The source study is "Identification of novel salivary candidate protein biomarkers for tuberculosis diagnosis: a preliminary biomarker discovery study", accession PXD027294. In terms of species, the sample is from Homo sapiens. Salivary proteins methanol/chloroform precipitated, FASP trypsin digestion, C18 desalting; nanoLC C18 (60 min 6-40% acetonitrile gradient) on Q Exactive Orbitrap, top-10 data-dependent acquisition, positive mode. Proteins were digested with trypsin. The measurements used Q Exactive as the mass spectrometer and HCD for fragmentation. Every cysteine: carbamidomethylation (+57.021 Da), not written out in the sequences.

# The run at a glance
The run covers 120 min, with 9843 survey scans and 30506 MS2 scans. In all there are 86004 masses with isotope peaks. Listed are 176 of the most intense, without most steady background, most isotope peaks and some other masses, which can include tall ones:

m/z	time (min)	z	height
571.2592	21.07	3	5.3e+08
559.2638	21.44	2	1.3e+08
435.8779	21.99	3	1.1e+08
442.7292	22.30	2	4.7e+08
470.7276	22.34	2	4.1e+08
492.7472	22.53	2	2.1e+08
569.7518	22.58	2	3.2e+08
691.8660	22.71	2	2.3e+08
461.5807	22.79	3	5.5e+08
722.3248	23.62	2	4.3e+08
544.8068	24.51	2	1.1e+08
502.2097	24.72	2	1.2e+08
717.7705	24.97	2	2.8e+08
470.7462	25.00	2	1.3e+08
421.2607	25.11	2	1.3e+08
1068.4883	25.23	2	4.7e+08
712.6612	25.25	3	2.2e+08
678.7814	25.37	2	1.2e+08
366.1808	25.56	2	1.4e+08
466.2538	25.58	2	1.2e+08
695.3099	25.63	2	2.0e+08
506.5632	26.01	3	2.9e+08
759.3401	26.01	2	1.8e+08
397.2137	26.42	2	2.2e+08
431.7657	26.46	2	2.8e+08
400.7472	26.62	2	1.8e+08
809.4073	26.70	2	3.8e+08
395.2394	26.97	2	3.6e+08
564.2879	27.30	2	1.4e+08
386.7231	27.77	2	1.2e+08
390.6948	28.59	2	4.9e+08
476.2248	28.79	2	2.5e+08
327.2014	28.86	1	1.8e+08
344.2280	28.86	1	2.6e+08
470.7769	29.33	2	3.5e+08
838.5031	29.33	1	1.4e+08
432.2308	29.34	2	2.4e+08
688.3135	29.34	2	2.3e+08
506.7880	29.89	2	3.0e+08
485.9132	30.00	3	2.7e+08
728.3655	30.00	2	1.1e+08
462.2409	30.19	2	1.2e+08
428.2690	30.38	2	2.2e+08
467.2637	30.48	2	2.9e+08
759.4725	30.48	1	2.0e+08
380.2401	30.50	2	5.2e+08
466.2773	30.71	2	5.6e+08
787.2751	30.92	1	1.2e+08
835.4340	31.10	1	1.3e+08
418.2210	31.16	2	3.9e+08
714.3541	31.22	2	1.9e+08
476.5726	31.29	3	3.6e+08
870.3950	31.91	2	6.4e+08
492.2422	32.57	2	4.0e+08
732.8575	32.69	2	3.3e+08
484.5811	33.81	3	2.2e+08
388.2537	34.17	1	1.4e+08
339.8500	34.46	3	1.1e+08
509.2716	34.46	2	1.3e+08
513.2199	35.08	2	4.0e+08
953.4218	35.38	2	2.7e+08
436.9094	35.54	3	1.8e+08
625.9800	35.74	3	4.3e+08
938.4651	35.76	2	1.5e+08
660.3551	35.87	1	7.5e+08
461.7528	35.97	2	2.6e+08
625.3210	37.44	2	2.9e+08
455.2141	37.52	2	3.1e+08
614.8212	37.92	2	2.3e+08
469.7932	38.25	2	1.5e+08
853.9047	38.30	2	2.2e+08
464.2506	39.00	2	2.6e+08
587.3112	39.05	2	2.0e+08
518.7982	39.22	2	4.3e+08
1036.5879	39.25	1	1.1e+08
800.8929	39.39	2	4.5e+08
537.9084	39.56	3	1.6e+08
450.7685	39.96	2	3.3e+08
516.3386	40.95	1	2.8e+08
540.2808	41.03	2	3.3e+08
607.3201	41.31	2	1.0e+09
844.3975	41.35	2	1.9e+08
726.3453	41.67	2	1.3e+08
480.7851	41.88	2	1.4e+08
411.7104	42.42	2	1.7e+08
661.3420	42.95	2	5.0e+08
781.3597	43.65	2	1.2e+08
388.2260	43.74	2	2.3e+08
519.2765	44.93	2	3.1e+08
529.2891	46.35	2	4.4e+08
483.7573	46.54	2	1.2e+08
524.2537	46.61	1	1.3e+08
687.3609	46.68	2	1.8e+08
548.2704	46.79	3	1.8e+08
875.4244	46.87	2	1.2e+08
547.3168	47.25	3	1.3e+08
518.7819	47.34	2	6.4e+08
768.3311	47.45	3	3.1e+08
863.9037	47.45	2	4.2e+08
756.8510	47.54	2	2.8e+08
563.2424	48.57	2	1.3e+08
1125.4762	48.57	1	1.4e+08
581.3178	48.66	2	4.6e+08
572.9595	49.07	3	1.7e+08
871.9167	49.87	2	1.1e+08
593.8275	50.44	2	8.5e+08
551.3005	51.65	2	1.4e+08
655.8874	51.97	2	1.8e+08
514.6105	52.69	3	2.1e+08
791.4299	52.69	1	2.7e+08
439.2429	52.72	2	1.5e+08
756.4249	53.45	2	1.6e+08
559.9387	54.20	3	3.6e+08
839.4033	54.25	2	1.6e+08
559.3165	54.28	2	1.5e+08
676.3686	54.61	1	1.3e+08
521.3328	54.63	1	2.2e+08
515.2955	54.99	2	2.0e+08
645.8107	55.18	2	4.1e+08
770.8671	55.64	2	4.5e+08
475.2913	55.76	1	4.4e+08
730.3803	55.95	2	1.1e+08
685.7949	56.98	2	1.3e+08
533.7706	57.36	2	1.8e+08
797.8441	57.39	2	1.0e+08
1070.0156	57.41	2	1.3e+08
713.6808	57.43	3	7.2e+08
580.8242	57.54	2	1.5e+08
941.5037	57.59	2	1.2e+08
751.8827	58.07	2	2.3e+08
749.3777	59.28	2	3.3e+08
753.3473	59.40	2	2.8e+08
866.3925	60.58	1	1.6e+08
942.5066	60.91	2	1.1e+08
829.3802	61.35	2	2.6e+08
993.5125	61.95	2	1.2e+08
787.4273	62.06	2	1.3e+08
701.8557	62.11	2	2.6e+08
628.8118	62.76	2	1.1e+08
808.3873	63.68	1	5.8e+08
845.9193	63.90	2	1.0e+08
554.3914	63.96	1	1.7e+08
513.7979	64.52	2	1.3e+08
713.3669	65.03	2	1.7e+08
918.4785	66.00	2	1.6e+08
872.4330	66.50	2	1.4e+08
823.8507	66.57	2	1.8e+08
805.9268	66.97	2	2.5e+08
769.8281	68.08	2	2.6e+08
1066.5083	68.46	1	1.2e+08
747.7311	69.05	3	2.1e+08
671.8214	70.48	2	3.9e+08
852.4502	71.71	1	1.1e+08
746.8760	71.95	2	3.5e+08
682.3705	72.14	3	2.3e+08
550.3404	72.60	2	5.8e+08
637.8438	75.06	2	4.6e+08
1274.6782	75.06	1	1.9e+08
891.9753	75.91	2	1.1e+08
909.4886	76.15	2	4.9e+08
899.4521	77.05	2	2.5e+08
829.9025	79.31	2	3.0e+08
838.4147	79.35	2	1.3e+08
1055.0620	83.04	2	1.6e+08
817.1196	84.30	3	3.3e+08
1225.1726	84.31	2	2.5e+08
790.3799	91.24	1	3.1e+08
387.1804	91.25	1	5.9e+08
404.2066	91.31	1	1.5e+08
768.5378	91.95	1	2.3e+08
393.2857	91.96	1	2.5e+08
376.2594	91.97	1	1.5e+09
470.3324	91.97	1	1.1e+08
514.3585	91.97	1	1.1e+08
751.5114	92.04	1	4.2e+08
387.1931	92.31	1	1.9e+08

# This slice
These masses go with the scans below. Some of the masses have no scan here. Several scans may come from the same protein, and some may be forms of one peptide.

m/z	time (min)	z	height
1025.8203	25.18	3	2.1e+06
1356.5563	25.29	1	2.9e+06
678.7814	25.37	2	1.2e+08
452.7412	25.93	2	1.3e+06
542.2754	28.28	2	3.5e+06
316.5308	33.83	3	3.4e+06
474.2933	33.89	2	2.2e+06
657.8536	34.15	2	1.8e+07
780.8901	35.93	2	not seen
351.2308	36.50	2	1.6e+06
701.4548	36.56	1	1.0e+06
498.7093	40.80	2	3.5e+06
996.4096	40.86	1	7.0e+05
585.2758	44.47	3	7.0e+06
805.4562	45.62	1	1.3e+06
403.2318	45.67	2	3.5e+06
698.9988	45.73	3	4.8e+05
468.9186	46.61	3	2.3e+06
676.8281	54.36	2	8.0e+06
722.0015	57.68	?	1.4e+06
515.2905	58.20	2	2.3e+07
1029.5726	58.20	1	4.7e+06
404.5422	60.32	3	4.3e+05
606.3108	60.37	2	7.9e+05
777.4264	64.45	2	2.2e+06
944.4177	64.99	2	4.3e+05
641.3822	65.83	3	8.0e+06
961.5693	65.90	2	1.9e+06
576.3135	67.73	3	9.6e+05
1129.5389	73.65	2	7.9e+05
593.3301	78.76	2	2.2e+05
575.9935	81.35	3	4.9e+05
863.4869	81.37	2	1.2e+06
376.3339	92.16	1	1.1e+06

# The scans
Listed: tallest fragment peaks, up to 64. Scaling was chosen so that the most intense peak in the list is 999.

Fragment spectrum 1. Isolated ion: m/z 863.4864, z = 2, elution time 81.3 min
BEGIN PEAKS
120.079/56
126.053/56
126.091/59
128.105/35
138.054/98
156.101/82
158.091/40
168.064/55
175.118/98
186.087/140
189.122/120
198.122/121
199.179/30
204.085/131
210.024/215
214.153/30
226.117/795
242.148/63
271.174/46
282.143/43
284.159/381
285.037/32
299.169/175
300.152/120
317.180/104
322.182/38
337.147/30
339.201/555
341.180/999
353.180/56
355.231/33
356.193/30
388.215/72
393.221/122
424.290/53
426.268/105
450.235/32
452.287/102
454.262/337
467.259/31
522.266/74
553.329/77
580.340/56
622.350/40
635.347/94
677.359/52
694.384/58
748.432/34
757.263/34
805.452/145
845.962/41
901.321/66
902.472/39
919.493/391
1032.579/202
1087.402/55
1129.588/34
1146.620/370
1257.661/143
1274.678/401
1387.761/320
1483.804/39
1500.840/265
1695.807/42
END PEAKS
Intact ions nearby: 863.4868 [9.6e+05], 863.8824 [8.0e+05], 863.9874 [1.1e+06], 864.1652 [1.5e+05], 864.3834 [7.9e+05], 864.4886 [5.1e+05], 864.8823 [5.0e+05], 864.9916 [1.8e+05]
Sequence: PQLLQNINGIIEAFR
Probability correct: 99%
Protein: Cornulin (CRNN, Q9UBG3)
Assignments:
mz,ion
120.079,imm(F)
158.091,y1-NH3
175.118,y1
198.122,a2
214.153,int(QL-CO)
226.117,b2
242.148,int(QL)
322.182,y2
339.201,b3
355.231,int(QLL)
356.193,int(LQN)
393.221,y3
424.290,a4
452.287,b4
522.266,y4
580.340,b5
635.347,y5
677.359,b6-NH3
694.384,b6
748.432,y6
805.452,y7
902.472,y8-NH3
919.493,y8
1032.579,y9
1129.588,y10-NH3
1146.620,y10
1257.661,y11-NH3
1274.678,y11
1387.761,y12
1500.840,y13

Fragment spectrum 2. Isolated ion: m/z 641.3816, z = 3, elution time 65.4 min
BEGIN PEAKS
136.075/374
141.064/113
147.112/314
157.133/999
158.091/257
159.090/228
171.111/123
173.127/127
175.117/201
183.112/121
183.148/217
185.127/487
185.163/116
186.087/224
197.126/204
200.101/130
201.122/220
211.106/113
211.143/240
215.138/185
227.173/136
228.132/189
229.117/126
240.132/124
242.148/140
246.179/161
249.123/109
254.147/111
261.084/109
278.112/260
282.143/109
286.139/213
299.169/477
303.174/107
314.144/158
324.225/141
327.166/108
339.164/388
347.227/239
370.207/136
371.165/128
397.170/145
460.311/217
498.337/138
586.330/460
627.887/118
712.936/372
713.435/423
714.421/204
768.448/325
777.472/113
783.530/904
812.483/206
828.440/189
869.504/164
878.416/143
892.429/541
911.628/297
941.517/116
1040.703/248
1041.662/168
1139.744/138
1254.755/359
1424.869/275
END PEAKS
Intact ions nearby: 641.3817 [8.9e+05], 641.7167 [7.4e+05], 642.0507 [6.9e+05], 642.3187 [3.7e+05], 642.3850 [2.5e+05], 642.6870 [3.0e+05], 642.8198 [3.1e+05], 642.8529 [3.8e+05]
Sequence: ALNAQGLDVEKPLILTVK
Probability correct: 99%
Protein: Desmoglein-3 (DSG3, P32926)
Assignments:
mz,ion
147.112,y1
157.133,a2
158.091,int(NA-CO)
171.111,int(GL)
173.127,int(TV-CO)
183.112,int(TV-H2O)
183.148,int(PL-CO)
185.127,b2
186.087,int(NA)
197.126,int(LT-H2O)
200.101,int(AQ)
201.122,int(TV)
211.143,int(PL)
215.138,int(LT)
227.173,int(LI)
228.132,int(LN)
229.117,int(LD)
246.179,y2
282.143,b3-NH3
286.139,int(GLD)
299.169,b3
314.144,int(NAQ)
324.225,int(PLI)
347.227,y3
370.207,b4
371.165,int(NAQG)
460.311,y4
627.887,y11^2
712.936,y13^2
713.435,y13^2 isotope
768.448,y14-NH3^2
783.530,y7
812.483,y15^2
869.504,y16^2
911.628,y8
1139.744,y10
1254.755,y11
1424.869,y13

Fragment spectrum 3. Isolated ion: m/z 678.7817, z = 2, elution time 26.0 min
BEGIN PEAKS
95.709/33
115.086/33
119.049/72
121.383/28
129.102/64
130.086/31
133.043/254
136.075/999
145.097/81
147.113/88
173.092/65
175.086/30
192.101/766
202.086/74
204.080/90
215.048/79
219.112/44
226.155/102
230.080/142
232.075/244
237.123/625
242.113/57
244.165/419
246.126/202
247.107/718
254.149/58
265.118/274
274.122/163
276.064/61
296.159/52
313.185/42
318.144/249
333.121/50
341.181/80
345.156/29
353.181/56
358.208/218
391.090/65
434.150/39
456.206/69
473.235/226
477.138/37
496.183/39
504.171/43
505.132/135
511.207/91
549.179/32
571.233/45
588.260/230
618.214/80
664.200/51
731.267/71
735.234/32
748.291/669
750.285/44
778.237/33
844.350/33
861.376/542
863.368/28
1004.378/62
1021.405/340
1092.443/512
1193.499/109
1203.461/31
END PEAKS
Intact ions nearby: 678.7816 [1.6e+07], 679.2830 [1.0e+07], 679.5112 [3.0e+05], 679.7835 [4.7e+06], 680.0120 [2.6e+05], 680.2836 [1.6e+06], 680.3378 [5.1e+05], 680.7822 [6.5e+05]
Sequence: YTACLCDDNPK
Probability correct: 99%
Protein: Prolactin-inducible protein (PIP, P12273)
Assignments:
mz,ion
129.102,y1-H2O
130.086,y1-NH3
133.043,imm(C(cam))
136.075,imm(Y)
145.097,int(TA-CO)
147.113,y1
173.092,int(TA)
204.080,int(AC-CO)
226.155,y2-H2O
232.075,int(AC)
237.123,a2
244.165,y2
246.126,int(CL-CO)
247.107,b2-H2O
265.118,b2
274.122,int(CL)
276.064,int(CD)
318.144,b3-H2O
333.121,int(TAC)
341.181,y3-NH3
345.156,int(ACL)
358.208,y3
391.090,int(CDD)
434.150,int(CLC)
456.206,y4-NH3
473.235,y4
496.183,b4
505.132,int(CDDN)
511.207,y8^2
549.179,int(CLCD)
571.233,y5-NH3
588.260,y5
731.267,y6-NH3
748.291,y6
844.350,y7-NH3
861.376,y7
1004.378,y8-NH3
1021.405,y8
1092.443,y9
1193.499,y10

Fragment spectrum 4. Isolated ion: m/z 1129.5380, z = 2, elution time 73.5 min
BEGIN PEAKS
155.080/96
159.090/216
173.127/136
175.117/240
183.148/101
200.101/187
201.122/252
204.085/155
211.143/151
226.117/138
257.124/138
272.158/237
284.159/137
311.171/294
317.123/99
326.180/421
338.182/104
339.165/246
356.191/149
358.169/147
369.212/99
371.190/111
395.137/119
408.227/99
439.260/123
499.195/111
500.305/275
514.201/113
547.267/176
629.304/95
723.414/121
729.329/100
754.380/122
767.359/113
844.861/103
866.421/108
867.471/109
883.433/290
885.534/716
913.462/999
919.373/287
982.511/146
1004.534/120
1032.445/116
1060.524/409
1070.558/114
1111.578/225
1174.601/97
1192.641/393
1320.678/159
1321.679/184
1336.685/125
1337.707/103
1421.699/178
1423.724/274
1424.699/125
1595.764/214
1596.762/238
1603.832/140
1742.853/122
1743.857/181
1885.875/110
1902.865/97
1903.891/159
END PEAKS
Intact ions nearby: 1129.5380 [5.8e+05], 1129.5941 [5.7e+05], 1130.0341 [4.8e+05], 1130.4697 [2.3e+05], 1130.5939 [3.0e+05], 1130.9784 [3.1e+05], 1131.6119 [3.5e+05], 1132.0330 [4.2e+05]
Sequence: QAGVCFGDSGSPLVCNGLIHGI
Probability correct: 99%
Protein: Neutrophil elastase (ELANE, P08246)
Assignments:
mz,ion
200.101,b2
257.124,b3
317.123,int(GVC)
326.180,y3
338.182,b4-H2O
339.165,b4-NH3
356.191,b4
439.260,y4
499.195,b5-NH3
723.414,y7
866.421,y8-NH3
883.433,y8
982.511,y9
1192.641,y11
1336.685,y13
1423.724,y14
1595.764,y16
1596.762,y16 isotope
1742.853,y17
1743.857,y17 isotope
1885.875,y18-NH3
1902.865,y18

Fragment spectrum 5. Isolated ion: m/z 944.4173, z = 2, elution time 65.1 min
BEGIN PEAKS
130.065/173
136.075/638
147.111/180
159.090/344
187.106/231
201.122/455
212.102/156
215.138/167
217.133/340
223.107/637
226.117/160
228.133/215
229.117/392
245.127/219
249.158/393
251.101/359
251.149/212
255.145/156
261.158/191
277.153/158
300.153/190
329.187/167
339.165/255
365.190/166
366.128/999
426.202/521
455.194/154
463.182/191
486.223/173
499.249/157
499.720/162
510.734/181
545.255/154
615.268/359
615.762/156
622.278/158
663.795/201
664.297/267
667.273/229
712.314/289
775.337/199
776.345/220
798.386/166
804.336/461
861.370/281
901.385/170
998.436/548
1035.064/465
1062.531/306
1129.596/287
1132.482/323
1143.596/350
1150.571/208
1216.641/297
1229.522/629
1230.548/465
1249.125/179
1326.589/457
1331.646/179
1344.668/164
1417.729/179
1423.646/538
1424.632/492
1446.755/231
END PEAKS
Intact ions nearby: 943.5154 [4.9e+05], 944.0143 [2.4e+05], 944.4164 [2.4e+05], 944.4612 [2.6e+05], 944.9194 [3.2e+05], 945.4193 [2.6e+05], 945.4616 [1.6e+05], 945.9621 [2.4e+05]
Sequence: SYDVPPPPMEPDHPFY
Probability correct: 99%
Protein: Phosphoglycerate mutase 1 (PGAM1, P18669) (or a close relative)
Assignments:
mz,ion
136.075,imm(Y)
223.107,a2
251.101,b2
366.128,b3
426.202,y3
455.194,int(PPME)
615.268,y10^2
663.795,y11^2
664.297,y11^2 isotope
667.273,int(PPMEPD)
712.314,y12^2
775.337,y6
1132.482,y9
1229.522,y10
1326.589,y11
1423.646,y12

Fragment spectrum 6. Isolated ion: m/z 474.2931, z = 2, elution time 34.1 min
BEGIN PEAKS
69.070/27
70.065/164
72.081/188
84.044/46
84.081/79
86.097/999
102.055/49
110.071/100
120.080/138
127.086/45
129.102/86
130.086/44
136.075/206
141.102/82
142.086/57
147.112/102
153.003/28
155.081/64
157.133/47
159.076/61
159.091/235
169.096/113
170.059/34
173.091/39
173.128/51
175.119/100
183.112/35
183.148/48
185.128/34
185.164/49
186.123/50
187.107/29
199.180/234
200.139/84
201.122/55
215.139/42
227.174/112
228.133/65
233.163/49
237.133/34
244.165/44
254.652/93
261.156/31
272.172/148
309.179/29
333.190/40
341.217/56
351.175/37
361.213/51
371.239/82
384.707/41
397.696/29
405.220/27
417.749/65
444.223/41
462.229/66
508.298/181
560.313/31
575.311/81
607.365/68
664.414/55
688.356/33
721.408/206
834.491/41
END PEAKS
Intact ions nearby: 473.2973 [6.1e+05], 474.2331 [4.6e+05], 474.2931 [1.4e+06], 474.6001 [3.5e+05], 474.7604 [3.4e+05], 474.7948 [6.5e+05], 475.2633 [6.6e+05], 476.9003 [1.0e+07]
Sequence: ILNVHVPR
Probability correct: 99%
Protein: BPI fold-containing family B member 2 (BPIFB2, Q8N4F0)
Assignments:
mz,ion
70.065,imm(P)
72.081,imm(V)
86.097,imm(L/I)
110.071,imm(H)
175.119,y1
199.180,a2
200.139,int(LN-CO)
227.174,b2
228.133,int(LN)
237.133,int(VH)
254.652,y4^2
272.172,y2
341.217,b3
351.175,int(NVH)
371.239,y3
417.749,y7^2
508.298,y4
560.313,b5-NH3
607.365,y5
721.408,y6
834.491,y7

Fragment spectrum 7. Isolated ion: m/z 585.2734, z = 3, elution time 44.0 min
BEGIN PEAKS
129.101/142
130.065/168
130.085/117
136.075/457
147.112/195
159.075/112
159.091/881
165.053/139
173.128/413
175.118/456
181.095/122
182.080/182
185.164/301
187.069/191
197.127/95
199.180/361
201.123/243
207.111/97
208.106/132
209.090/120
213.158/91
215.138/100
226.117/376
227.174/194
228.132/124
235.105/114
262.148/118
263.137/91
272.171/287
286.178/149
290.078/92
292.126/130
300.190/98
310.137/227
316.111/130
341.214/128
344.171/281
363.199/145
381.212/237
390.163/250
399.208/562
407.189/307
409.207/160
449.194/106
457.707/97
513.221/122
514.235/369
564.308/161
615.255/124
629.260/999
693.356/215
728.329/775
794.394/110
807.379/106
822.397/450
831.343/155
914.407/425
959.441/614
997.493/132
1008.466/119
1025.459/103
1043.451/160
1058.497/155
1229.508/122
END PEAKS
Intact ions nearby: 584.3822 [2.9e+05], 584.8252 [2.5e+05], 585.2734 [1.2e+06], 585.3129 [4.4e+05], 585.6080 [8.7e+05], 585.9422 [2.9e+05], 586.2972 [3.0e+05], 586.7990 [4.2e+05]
Sequence: QPTVVGEEWVDDHSR
Probability correct: 99%
Protein: Cornulin (CRNN, Q9UBG3)
Assignments:
mz,ion
159.075,int(GE-CO)
159.091,imm(W)
173.128,int(TV-CO)
175.118,y1
187.069,int(GE)
201.123,int(TV)
208.106,b2-H2O
209.090,b2-NH3
226.117,b2
262.148,y2
300.190,int(TVV)
310.137,b3-NH3
316.111,int(GEE)
399.208,y3
409.207,b4-NH3
449.194,y7-NH3^2
457.707,y7^2
513.221,y8-H2O^2
514.235,y4
564.308,b6-H2O
615.255,y10^2
629.260,y5
693.356,b7-H2O
728.329,y6
822.397,b8-H2O
914.407,y7
1008.466,b9-H2O
1043.451,y8
1229.508,y10

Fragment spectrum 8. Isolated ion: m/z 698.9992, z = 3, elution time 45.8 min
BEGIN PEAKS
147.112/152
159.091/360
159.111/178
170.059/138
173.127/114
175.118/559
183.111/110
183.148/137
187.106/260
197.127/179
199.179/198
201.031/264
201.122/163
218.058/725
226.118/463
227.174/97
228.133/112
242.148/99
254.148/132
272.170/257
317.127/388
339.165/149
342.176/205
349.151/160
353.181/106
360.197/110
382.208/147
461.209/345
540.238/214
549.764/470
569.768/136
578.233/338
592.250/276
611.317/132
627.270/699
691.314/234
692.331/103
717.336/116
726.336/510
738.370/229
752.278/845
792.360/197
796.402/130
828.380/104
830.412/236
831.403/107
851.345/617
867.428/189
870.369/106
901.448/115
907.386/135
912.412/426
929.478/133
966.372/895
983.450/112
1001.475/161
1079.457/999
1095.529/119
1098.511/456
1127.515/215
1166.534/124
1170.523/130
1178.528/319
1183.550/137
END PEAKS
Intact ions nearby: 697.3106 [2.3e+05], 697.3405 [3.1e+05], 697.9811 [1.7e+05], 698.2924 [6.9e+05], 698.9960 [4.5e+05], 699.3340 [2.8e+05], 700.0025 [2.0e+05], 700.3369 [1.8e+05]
Sequence: PGVQTQGQATGSAWVSSYDR
Probability correct: 99%
Protein: Cornulin (CRNN, Q9UBG3)
Assignments:
mz,ion
159.091,imm(W)
175.118,y1
254.148,b3
382.208,b4
540.238,y4
611.317,b6
627.270,y5
726.336,y6
796.402,b8
867.428,b9
912.412,y7
983.450,y8
1127.515,y10
1166.534,b13-NH3
1183.550,b13

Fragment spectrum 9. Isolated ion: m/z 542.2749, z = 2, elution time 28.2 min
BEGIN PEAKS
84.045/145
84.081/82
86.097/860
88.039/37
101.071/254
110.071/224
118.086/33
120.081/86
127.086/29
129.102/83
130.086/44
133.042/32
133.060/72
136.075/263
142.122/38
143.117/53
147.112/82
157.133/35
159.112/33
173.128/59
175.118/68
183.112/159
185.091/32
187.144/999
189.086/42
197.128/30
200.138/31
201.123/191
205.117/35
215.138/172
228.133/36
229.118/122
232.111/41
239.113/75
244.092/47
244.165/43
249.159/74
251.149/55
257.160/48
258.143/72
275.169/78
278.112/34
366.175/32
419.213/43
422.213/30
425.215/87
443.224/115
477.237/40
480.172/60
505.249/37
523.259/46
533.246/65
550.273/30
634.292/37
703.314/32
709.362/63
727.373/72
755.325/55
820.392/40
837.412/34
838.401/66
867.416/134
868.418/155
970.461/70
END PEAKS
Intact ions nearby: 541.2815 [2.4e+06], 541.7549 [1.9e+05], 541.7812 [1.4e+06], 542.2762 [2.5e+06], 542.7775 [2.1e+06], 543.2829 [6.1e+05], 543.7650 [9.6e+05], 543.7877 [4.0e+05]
Sequence: LDQGNLHTSV
Probability correct: 90%
Protein: Cornulin (CRNN, Q9UBG3)
Assignments:
mz,ion
84.045,imm(Q-NH3)
86.097,imm(L/I)
88.039,imm(D)
101.071,imm(Q)
110.071,imm(H)
118.086,y1
201.123,a2
205.117,y2
229.118,b2
419.213,y8-H2O^2
422.213,int(GNLH)
425.215,y4-H2O
443.224,y4
709.362,y7-H2O
727.373,y7
837.412,y8-H2O
838.401,y8-NH3
970.461,y9

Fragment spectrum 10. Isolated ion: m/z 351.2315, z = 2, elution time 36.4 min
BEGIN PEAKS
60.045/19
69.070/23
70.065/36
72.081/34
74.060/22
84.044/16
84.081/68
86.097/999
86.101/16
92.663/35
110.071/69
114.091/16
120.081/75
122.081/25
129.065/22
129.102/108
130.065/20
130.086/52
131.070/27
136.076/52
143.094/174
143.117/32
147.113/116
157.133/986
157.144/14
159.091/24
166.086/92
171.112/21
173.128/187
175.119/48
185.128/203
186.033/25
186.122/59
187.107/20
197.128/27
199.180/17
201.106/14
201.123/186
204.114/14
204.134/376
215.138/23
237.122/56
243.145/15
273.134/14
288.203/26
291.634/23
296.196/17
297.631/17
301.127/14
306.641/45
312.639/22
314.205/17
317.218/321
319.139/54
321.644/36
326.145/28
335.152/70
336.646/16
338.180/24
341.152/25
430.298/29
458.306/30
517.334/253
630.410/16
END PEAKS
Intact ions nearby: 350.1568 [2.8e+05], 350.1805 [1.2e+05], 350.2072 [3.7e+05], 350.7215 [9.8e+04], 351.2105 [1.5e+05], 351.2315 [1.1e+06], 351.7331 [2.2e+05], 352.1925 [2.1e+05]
Sequence: AISILGK
Probability correct: 99%
Protein: L-lactate dehydrogenase B chain (LDHB, P07195) (or a close relative)
Assignments:
mz,ion
60.045,imm(S)
84.081,imm(K-NH3)
86.097,imm(L/I)
129.102,y1-H2O
130.086,y1-NH3
143.117,int(LG-CO)
147.113,y1
157.133,a2
171.112,int(LG)
173.128,int(IS-CO)
185.128,b2
186.122,y2-H2O
187.107,y2-NH3
201.123,int(IS)
204.134,y2
296.196,int(ISI-H2O)
314.205,int(ISI)
317.218,y3
430.298,y4
517.334,y5

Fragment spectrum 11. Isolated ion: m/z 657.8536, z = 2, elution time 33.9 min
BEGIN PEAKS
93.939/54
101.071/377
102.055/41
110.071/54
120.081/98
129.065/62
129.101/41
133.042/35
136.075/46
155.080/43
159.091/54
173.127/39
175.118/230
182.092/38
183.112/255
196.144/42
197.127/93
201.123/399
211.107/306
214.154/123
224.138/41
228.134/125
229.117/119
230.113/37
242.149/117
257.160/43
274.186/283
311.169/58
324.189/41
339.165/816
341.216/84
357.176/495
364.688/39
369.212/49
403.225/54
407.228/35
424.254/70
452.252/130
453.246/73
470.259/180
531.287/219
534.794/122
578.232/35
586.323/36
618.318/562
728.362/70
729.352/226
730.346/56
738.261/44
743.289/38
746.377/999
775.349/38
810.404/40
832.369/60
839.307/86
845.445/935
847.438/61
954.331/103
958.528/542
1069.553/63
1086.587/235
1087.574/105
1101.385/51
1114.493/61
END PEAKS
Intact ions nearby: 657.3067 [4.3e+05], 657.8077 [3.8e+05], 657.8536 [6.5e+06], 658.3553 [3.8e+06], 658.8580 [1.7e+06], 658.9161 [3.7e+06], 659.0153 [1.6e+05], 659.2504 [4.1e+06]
Sequence: Q[Deamidated]VQLVQSGAEVR
Probability correct: 95%
Protein: Immunoglobulin epsilon heavy chain (P0DOX4)
Assignments:
mz,ion
101.071,imm(Q)
102.055,a1
129.065,int(GA)
175.118,y1
201.123,a2
211.107,b2-H2O
214.154,int(QL-CO)
228.134,int(VQ)
229.117,b2
242.149,int(QL)
257.160,y2-NH3
274.186,y2
339.165,b3-H2O
341.216,int(VQL)
357.176,b3
364.688,y7-H2O^2
403.225,y3
452.252,b4-H2O
470.259,b4
531.287,y5
534.794,y10-H2O^2
618.318,y6
728.362,y7-H2O
729.352,y7-NH3
746.377,y7
845.445,y8
958.528,y9
1069.553,y10-NH3
1086.587,y10

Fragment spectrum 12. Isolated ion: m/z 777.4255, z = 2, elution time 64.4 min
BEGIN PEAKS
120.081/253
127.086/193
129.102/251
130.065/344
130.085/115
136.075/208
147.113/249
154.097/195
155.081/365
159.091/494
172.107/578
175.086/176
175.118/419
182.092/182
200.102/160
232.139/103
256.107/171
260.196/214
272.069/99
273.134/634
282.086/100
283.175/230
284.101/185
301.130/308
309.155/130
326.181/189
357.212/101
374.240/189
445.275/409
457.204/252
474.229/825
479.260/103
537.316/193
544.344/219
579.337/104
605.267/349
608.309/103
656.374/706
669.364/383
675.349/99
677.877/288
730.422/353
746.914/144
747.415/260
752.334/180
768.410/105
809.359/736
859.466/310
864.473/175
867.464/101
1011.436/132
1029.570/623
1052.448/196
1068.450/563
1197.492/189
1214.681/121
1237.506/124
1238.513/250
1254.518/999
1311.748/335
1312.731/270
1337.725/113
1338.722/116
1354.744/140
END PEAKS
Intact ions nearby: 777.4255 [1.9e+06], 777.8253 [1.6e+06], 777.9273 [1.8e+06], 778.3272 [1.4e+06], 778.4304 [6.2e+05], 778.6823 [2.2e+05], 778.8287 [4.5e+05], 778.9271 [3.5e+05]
Sequence: no reliable match

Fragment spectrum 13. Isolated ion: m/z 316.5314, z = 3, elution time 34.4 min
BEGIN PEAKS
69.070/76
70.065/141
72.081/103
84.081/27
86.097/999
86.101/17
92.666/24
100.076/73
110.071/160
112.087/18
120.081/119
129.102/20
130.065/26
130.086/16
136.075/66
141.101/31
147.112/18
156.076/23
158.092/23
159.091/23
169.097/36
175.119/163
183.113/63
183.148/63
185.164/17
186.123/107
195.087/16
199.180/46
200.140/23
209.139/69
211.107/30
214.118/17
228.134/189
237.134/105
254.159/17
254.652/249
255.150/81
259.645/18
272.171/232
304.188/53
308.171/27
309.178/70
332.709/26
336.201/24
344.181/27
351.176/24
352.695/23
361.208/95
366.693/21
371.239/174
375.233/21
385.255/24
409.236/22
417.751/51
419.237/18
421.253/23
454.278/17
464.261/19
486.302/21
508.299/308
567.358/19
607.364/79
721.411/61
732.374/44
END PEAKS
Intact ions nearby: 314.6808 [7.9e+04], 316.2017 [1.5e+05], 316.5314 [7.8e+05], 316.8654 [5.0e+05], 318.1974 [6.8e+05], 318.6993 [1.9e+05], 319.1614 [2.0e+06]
The same neutral mass as scan 6, in a different charge state and at about the same time. Shared peaks include scan 6's y1, y2, y3, y4, y4^2, y5, y6 and y7^2.
Sequence: ILNVHVPR
Probability correct: 99%
Protein: BPI fold-containing family B member 2 (BPIFB2, Q8N4F0)
Assignments:
mz,ion
70.065,imm(P)
72.081,imm(V)
86.097,imm(L/I)
110.071,imm(H)
112.087,imm(R-NH3)
158.092,y1-NH3
175.119,y1
186.123,y3^2
199.180,a2
200.140,int(LN-CO)
209.139,int(VH-CO)
214.118,int(NV)
228.134,int(LN)
237.134,int(VH)
254.159,y2-H2O
254.652,y4^2
272.171,y2
304.188,y5^2
336.201,int(VHV)
351.176,int(NVH)
352.695,y6-NH3^2
361.208,y6^2
371.239,y3
409.236,y7-NH3^2
417.751,y7^2
464.261,int(LNVH)
508.299,y4
607.364,y5
721.411,y6

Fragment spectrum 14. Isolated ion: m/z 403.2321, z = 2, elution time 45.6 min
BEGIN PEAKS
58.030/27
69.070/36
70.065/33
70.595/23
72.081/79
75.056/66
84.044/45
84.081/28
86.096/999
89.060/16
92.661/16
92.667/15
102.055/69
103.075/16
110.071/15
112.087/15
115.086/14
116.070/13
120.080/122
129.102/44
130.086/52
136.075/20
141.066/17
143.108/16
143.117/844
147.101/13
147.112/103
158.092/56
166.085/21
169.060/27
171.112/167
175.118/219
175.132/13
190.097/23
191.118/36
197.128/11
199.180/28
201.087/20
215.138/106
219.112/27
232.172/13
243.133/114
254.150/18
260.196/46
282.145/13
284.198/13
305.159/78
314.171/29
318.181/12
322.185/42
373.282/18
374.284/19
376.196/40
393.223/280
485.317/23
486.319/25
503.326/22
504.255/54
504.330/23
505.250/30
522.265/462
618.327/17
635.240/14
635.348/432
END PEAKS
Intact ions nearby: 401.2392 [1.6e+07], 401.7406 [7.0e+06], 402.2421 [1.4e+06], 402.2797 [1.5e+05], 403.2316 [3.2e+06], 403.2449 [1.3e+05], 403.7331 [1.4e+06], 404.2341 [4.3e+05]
Relative to scan 1, the neutral mass is about 920.51 Da lighter. Shared peaks include scan 1's y1, y2, y3, y4 and y5.
Sequence: GIIEAFR
Probability correct: 98%
Protein: Cornulin (CRNN, Q9UBG3)
Assignments:
mz,ion
84.044,imm(E-H2O)
86.096,imm(L/I)
102.055,imm(E)
112.087,imm(R-NH3)
120.080,imm(F)
143.117,a2
158.092,y1-NH3
171.112,b2
175.118,y1
191.118,int(AF-CO)
201.087,int(EA)
215.138,int(IE-CO)
219.112,int(AF)
243.133,int(IE)
284.198,b3
305.159,y2-NH3
314.171,int(IEA)
318.181,y5^2
322.185,y2
376.196,y3-NH3
393.223,y3
504.255,y4-H2O
522.265,y4
618.327,y5-NH3
635.348,y5

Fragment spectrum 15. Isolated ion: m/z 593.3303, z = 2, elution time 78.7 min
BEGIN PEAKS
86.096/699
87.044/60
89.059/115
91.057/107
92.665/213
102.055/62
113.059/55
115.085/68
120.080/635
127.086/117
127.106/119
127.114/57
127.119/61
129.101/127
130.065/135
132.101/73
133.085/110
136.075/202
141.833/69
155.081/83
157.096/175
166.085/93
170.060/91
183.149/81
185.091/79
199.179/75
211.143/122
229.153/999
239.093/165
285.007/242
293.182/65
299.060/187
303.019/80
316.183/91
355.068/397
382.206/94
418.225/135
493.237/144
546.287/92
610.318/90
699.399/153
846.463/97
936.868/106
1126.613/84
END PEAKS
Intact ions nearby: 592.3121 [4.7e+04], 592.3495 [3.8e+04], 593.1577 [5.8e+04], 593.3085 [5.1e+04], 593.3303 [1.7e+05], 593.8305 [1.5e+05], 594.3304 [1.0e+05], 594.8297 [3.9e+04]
Sequence: EPLGNVLFSPI
Probability correct: 99%
Protein: Serpin B5 (SERPINB5, P36952)
Assignments:
mz,ion
86.096,imm(L/I)
102.055,a1
120.080,imm(F)
132.101,y1
157.096,int(SP-CO)
185.091,int(SP)
211.143,y2-H2O
229.153,y2
316.183,y3
382.206,int(PLGN)
493.237,b5-H2O
610.318,b6
846.463,y8

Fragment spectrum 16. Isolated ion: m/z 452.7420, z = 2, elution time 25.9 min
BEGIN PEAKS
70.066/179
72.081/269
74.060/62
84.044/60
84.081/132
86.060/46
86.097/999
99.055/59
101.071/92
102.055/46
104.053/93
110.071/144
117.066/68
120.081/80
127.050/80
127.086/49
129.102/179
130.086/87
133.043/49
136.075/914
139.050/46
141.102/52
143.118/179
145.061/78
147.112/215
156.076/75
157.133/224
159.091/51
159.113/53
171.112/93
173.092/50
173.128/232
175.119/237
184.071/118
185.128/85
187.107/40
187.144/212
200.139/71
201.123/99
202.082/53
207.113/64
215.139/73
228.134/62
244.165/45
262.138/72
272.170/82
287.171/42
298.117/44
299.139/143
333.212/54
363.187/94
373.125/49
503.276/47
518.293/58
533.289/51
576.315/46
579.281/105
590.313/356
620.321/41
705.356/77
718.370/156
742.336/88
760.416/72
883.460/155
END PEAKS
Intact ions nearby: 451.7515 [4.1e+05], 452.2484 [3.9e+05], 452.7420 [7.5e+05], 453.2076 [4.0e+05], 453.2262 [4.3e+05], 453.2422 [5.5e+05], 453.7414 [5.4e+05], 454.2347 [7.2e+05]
Sequence: GSGLGGLTDK
Probability correct: 99%
Protein: Purine nucleoside phosphorylase (PNP, P00491)
Assignments:
mz,ion
74.060,imm(T)
84.081,imm(K-NH3)
86.097,imm(L/I)
117.066,a2
127.050,b2-H2O
129.102,y1-H2O
130.086,y1-NH3
145.061,b2
147.112,y1
184.071,b3-H2O
202.082,b3
228.134,int(GLG)
262.138,y2
363.187,y3
533.289,y5
590.313,y6
760.416,y8

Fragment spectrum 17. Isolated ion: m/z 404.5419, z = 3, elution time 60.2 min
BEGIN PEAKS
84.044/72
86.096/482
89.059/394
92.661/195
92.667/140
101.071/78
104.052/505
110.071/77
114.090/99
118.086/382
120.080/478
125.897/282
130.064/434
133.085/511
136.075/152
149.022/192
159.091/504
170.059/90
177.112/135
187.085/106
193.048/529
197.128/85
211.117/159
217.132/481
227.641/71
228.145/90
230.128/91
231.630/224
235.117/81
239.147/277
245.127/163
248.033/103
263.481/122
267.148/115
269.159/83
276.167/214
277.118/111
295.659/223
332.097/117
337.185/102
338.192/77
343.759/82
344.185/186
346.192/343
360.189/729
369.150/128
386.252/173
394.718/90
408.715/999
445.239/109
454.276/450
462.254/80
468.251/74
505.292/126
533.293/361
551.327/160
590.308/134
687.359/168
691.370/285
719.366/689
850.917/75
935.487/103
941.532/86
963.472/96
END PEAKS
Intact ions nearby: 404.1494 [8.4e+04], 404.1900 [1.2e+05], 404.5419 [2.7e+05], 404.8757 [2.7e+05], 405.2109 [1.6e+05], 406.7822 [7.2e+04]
Sequence: ARPHAWPFMV
Probability correct: 99%
Protein: Neutrophil elastase (ELANE, P08246)
Assignments:
mz,ion
104.052,imm(M)
110.071,imm(H)
118.086,y1
120.080,imm(F)
159.091,imm(W)
211.117,b2-NH3
228.145,b2
231.630,b4^2
267.148,b5^2
360.189,b6^2
408.715,b7^2
462.254,b4
533.293,b5
691.370,a6
719.366,b6

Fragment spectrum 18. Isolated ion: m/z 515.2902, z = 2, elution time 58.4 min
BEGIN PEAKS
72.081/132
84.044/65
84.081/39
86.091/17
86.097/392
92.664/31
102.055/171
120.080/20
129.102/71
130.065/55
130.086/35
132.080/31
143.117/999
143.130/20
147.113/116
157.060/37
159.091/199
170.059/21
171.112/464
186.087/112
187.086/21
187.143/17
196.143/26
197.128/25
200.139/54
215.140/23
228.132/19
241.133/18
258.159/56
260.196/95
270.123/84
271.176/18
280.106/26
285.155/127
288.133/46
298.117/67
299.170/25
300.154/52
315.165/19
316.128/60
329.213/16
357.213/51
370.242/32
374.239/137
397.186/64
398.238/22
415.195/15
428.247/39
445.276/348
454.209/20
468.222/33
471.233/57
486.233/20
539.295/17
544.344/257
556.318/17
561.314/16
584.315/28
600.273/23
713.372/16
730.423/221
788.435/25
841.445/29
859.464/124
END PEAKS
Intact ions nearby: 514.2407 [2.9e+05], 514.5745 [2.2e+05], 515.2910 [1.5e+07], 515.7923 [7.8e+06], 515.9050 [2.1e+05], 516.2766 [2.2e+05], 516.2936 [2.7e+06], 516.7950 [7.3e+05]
Sequence: GLEWVANIK
Probability correct: 99%
Protein: Immunoglobulin heavy variable 3-7 (IGHV3-7, P01780)
Assignments:
mz,ion
72.081,imm(V)
84.044,imm(E-H2O)
84.081,imm(K-NH3)
86.097,imm(L/I)
102.055,imm(E)
129.102,y1-H2O
130.086,y1-NH3
143.117,a2
147.113,y1
159.091,imm(W)
171.112,b2
186.087,int(AN)
200.139,int(NI-CO)
228.132,int(NI)
260.196,y2
285.155,int(VAN)
288.133,int(EW-CO)
298.117,int(EW-H2O)
299.170,int(ANI)
300.154,b3
316.128,int(EW)
357.213,y3-NH3
374.239,y3
397.186,int(EWV-H2O)
398.238,int(VANI)
415.195,int(EWV)
428.247,y4-NH3
445.276,y4
468.222,b4-H2O
471.233,int(WVAN)
486.233,b4
544.344,y5
730.423,y6
859.464,y7

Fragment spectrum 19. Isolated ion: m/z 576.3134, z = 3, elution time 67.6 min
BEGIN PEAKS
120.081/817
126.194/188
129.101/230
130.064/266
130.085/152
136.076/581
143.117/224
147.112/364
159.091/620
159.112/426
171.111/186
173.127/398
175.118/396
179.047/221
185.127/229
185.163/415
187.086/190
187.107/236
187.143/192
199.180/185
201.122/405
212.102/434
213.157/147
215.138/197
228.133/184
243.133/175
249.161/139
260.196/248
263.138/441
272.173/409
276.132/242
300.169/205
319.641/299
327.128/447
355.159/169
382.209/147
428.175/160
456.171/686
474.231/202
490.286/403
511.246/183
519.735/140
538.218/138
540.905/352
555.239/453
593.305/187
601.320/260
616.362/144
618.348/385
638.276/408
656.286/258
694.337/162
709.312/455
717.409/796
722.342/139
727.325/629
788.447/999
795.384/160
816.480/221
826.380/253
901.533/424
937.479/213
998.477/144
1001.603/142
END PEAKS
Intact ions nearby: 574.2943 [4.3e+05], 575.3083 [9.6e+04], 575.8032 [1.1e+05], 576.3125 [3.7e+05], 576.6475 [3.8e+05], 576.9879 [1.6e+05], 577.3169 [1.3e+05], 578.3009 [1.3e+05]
Sequence: PNDEVTAVLAVQTELK
Probability correct: 99%
Protein: Prolactin-inducible protein (PIP, P12273)
Assignments:
mz,ion
129.101,y1-H2O
130.085,y1-NH3
143.117,int(AV-CO)
147.112,y1
171.111,int(AV)
173.127,int(VT-CO)
185.127,int(LA)
185.163,int(VL-CO)
201.122,int(VT)
212.102,b2
213.157,int(VL)
215.138,int(EL-CO)
228.133,int(VQ)
243.133,int(EL)
260.196,y2
327.128,b3
428.175,a4
456.171,b4
490.286,y4
538.218,b5-NH3
555.239,b5
601.320,y5-NH3
618.348,y5
638.276,b6-H2O
656.286,b6
709.312,b7-H2O
717.409,y6
727.325,b7
788.447,y7
826.380,b8
901.533,y8

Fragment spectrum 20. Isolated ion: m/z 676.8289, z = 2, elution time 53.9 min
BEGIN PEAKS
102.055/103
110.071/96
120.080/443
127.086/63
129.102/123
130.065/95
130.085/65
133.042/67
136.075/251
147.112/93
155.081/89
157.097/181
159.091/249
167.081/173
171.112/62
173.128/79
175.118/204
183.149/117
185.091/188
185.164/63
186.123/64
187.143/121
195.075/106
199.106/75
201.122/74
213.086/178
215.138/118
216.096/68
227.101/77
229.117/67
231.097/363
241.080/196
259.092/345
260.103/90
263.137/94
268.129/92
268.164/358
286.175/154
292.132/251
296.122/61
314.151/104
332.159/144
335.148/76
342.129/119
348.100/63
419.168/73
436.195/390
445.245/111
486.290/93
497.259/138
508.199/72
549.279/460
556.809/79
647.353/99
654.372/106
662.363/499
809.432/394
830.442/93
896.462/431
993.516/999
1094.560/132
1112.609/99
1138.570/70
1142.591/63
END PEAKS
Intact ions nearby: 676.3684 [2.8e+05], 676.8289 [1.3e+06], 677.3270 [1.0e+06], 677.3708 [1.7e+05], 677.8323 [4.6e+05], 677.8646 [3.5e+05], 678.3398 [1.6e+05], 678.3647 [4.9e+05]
Sequence: EETPSFLITCR
Probability correct: 99%
Protein: Desmoglein-3 (DSG3, P32926)
Assignments:
mz,ion
102.055,a1
120.080,imm(F)
133.042,imm(C(cam))
157.097,int(PS-CO)
167.081,int(PS-H2O)
171.112,int(TP-CO)
175.118,y1
185.091,int(PS)
187.143,int(IT-CO)
199.106,int(TP)
215.138,int(IT)
231.097,a2
241.080,b2-H2O
259.092,b2
314.151,int(PSF-H2O)
332.159,int(PSF)
335.148,y2
342.129,b3-H2O
419.168,y3-NH3
436.195,y3
445.245,int(PSFL)
497.259,y8^2
549.279,y4
662.363,y5
809.432,y6
896.462,y7
993.516,y8
1094.560,y9

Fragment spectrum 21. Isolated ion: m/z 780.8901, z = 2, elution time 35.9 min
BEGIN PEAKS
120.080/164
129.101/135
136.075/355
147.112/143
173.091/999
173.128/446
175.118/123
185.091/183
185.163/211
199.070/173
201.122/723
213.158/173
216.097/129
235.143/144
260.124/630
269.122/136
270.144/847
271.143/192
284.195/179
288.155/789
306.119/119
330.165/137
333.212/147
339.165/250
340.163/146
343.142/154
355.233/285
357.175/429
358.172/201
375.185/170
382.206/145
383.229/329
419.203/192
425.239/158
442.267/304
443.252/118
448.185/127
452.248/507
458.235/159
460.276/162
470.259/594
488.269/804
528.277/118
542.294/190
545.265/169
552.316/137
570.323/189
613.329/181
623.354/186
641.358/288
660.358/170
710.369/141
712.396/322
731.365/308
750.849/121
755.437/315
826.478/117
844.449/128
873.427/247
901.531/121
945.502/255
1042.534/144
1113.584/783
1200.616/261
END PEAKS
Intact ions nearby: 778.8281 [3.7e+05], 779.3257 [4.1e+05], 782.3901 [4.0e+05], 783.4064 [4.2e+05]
Sequence: MTQSPATLSVSPGER
Probability correct: 90%
Protein: Immunoglobulin kappa variable 3D-15 (IGKV3D-15, A0A087WSY6) (or a close relative)
Assignments:
mz,ion
175.118,y1
343.142,b3-H2O
448.185,b4
458.235,y4
545.265,y5
731.365,y7
844.449,y8
945.502,y9
1113.584,y11

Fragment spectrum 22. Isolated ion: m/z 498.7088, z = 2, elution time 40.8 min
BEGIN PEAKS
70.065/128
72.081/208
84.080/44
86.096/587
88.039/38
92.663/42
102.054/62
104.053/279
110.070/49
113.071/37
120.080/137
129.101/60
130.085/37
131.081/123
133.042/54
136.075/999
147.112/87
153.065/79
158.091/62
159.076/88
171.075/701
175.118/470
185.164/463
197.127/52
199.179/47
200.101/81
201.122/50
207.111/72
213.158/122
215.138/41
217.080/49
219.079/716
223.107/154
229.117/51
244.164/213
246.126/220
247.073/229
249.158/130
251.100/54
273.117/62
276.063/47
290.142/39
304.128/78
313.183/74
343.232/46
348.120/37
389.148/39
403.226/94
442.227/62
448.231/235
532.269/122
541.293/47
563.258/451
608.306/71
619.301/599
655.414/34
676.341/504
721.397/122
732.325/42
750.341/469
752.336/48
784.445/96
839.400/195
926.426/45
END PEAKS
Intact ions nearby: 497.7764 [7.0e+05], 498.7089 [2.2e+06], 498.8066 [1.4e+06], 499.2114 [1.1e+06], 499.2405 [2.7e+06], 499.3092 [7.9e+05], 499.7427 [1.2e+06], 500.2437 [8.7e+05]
Sequence: DMMSEIDR
Probability correct: 99%
Protein: Calmodulin-like protein 3 (CALML3, P27482)
Assignments:
mz,ion
86.096,imm(L/I)
88.039,a1
102.054,imm(E)
104.053,imm(M)
158.091,y1-NH3
175.118,y1
219.079,a2
247.073,b2
273.117,y2-NH3
290.142,y2
348.120,int(MSE)
403.226,y3
532.269,y4
619.301,y5
732.325,y6-H2O
750.341,y6

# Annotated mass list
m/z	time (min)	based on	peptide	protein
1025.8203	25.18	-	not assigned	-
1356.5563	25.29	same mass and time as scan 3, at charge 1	YTACLCDDNPK	PIP
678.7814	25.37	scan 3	YTACLCDDNPK	PIP
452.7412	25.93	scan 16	GSGLGGLTDK	PNP
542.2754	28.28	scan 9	LDQGNLHTSV	CRNN
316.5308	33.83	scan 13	ILNVHVPR	BPIFB2
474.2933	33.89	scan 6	ILNVHVPR	BPIFB2
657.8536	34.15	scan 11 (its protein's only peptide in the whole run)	Q[Deamidated]VQLVQSGAEVR	Immunoglobulin epsilon heavy chain (P0DOX4) (rests on one peptide)
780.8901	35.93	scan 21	MTQSPATLSVSPGER	IGKV3D-15 (or a close relative)
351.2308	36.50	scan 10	AISILGK	LDHB (or a close relative)
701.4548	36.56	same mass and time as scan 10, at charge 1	AISILGK	LDHB (or a close relative)
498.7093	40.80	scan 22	DMMSEIDR	CALML3
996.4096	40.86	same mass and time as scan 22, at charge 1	DMMSEIDR	CALML3
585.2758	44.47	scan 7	QPTVVGEEWVDDHSR	CRNN
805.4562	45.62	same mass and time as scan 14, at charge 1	GIIEAFR	CRNN
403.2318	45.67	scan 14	GIIEAFR	CRNN
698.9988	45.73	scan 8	PGVQTQGQATGSAWVSSYDR	CRNN
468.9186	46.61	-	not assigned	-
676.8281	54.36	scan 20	EETPSFLITCR	DSG3
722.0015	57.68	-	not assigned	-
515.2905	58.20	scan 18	GLEWVANIK	IGHV3-7
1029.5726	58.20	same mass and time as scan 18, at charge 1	GLEWVANIK	IGHV3-7
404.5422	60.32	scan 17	ARPHAWPFMV	ELANE
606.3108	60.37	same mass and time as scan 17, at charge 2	ARPHAWPFMV	ELANE
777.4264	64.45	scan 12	not assigned	-
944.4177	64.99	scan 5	SYDVPPPPMEPDHPFY	PGAM1 (or a close relative)
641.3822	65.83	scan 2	ALNAQGLDVEKPLILTVK	DSG3
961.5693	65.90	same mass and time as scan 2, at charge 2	ALNAQGLDVEKPLILTVK	DSG3
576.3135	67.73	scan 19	PNDEVTAVLAVQTELK	PIP
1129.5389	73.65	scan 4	QAGVCFGDSGSPLVCNGLIHGI	ELANE
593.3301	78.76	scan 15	EPLGNVLFSPI	SERPINB5
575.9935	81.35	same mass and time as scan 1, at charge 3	PQLLQNINGIIEAFR	CRNN
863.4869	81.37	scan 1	PQLLQNINGIIEAFR	CRNN
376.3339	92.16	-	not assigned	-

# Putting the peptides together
- Scans 1, 7, 8, 9 and 14: 5 peptides of Cornulin (CRNN, Q9UBG3). These scans cover residues 2-16, 150-169, 434-448 and 455-464 of its 495 residues.
- Scans 2 and 20: 2 peptides of Desmoglein-3 (DSG3, P32926). These scans cover residues 118-146 of its 999 residues.
- Scans 3 and 19: 2 peptides of Prolactin-inducible protein (PIP, P12273). These scans cover residues 48-63 and 86-96 of its 146 residues.
- Scans 4 and 17: 2 peptides of Neutrophil elastase (ELANE, P08246). These scans cover residues 36-45 and 194-215 of its 267 residues.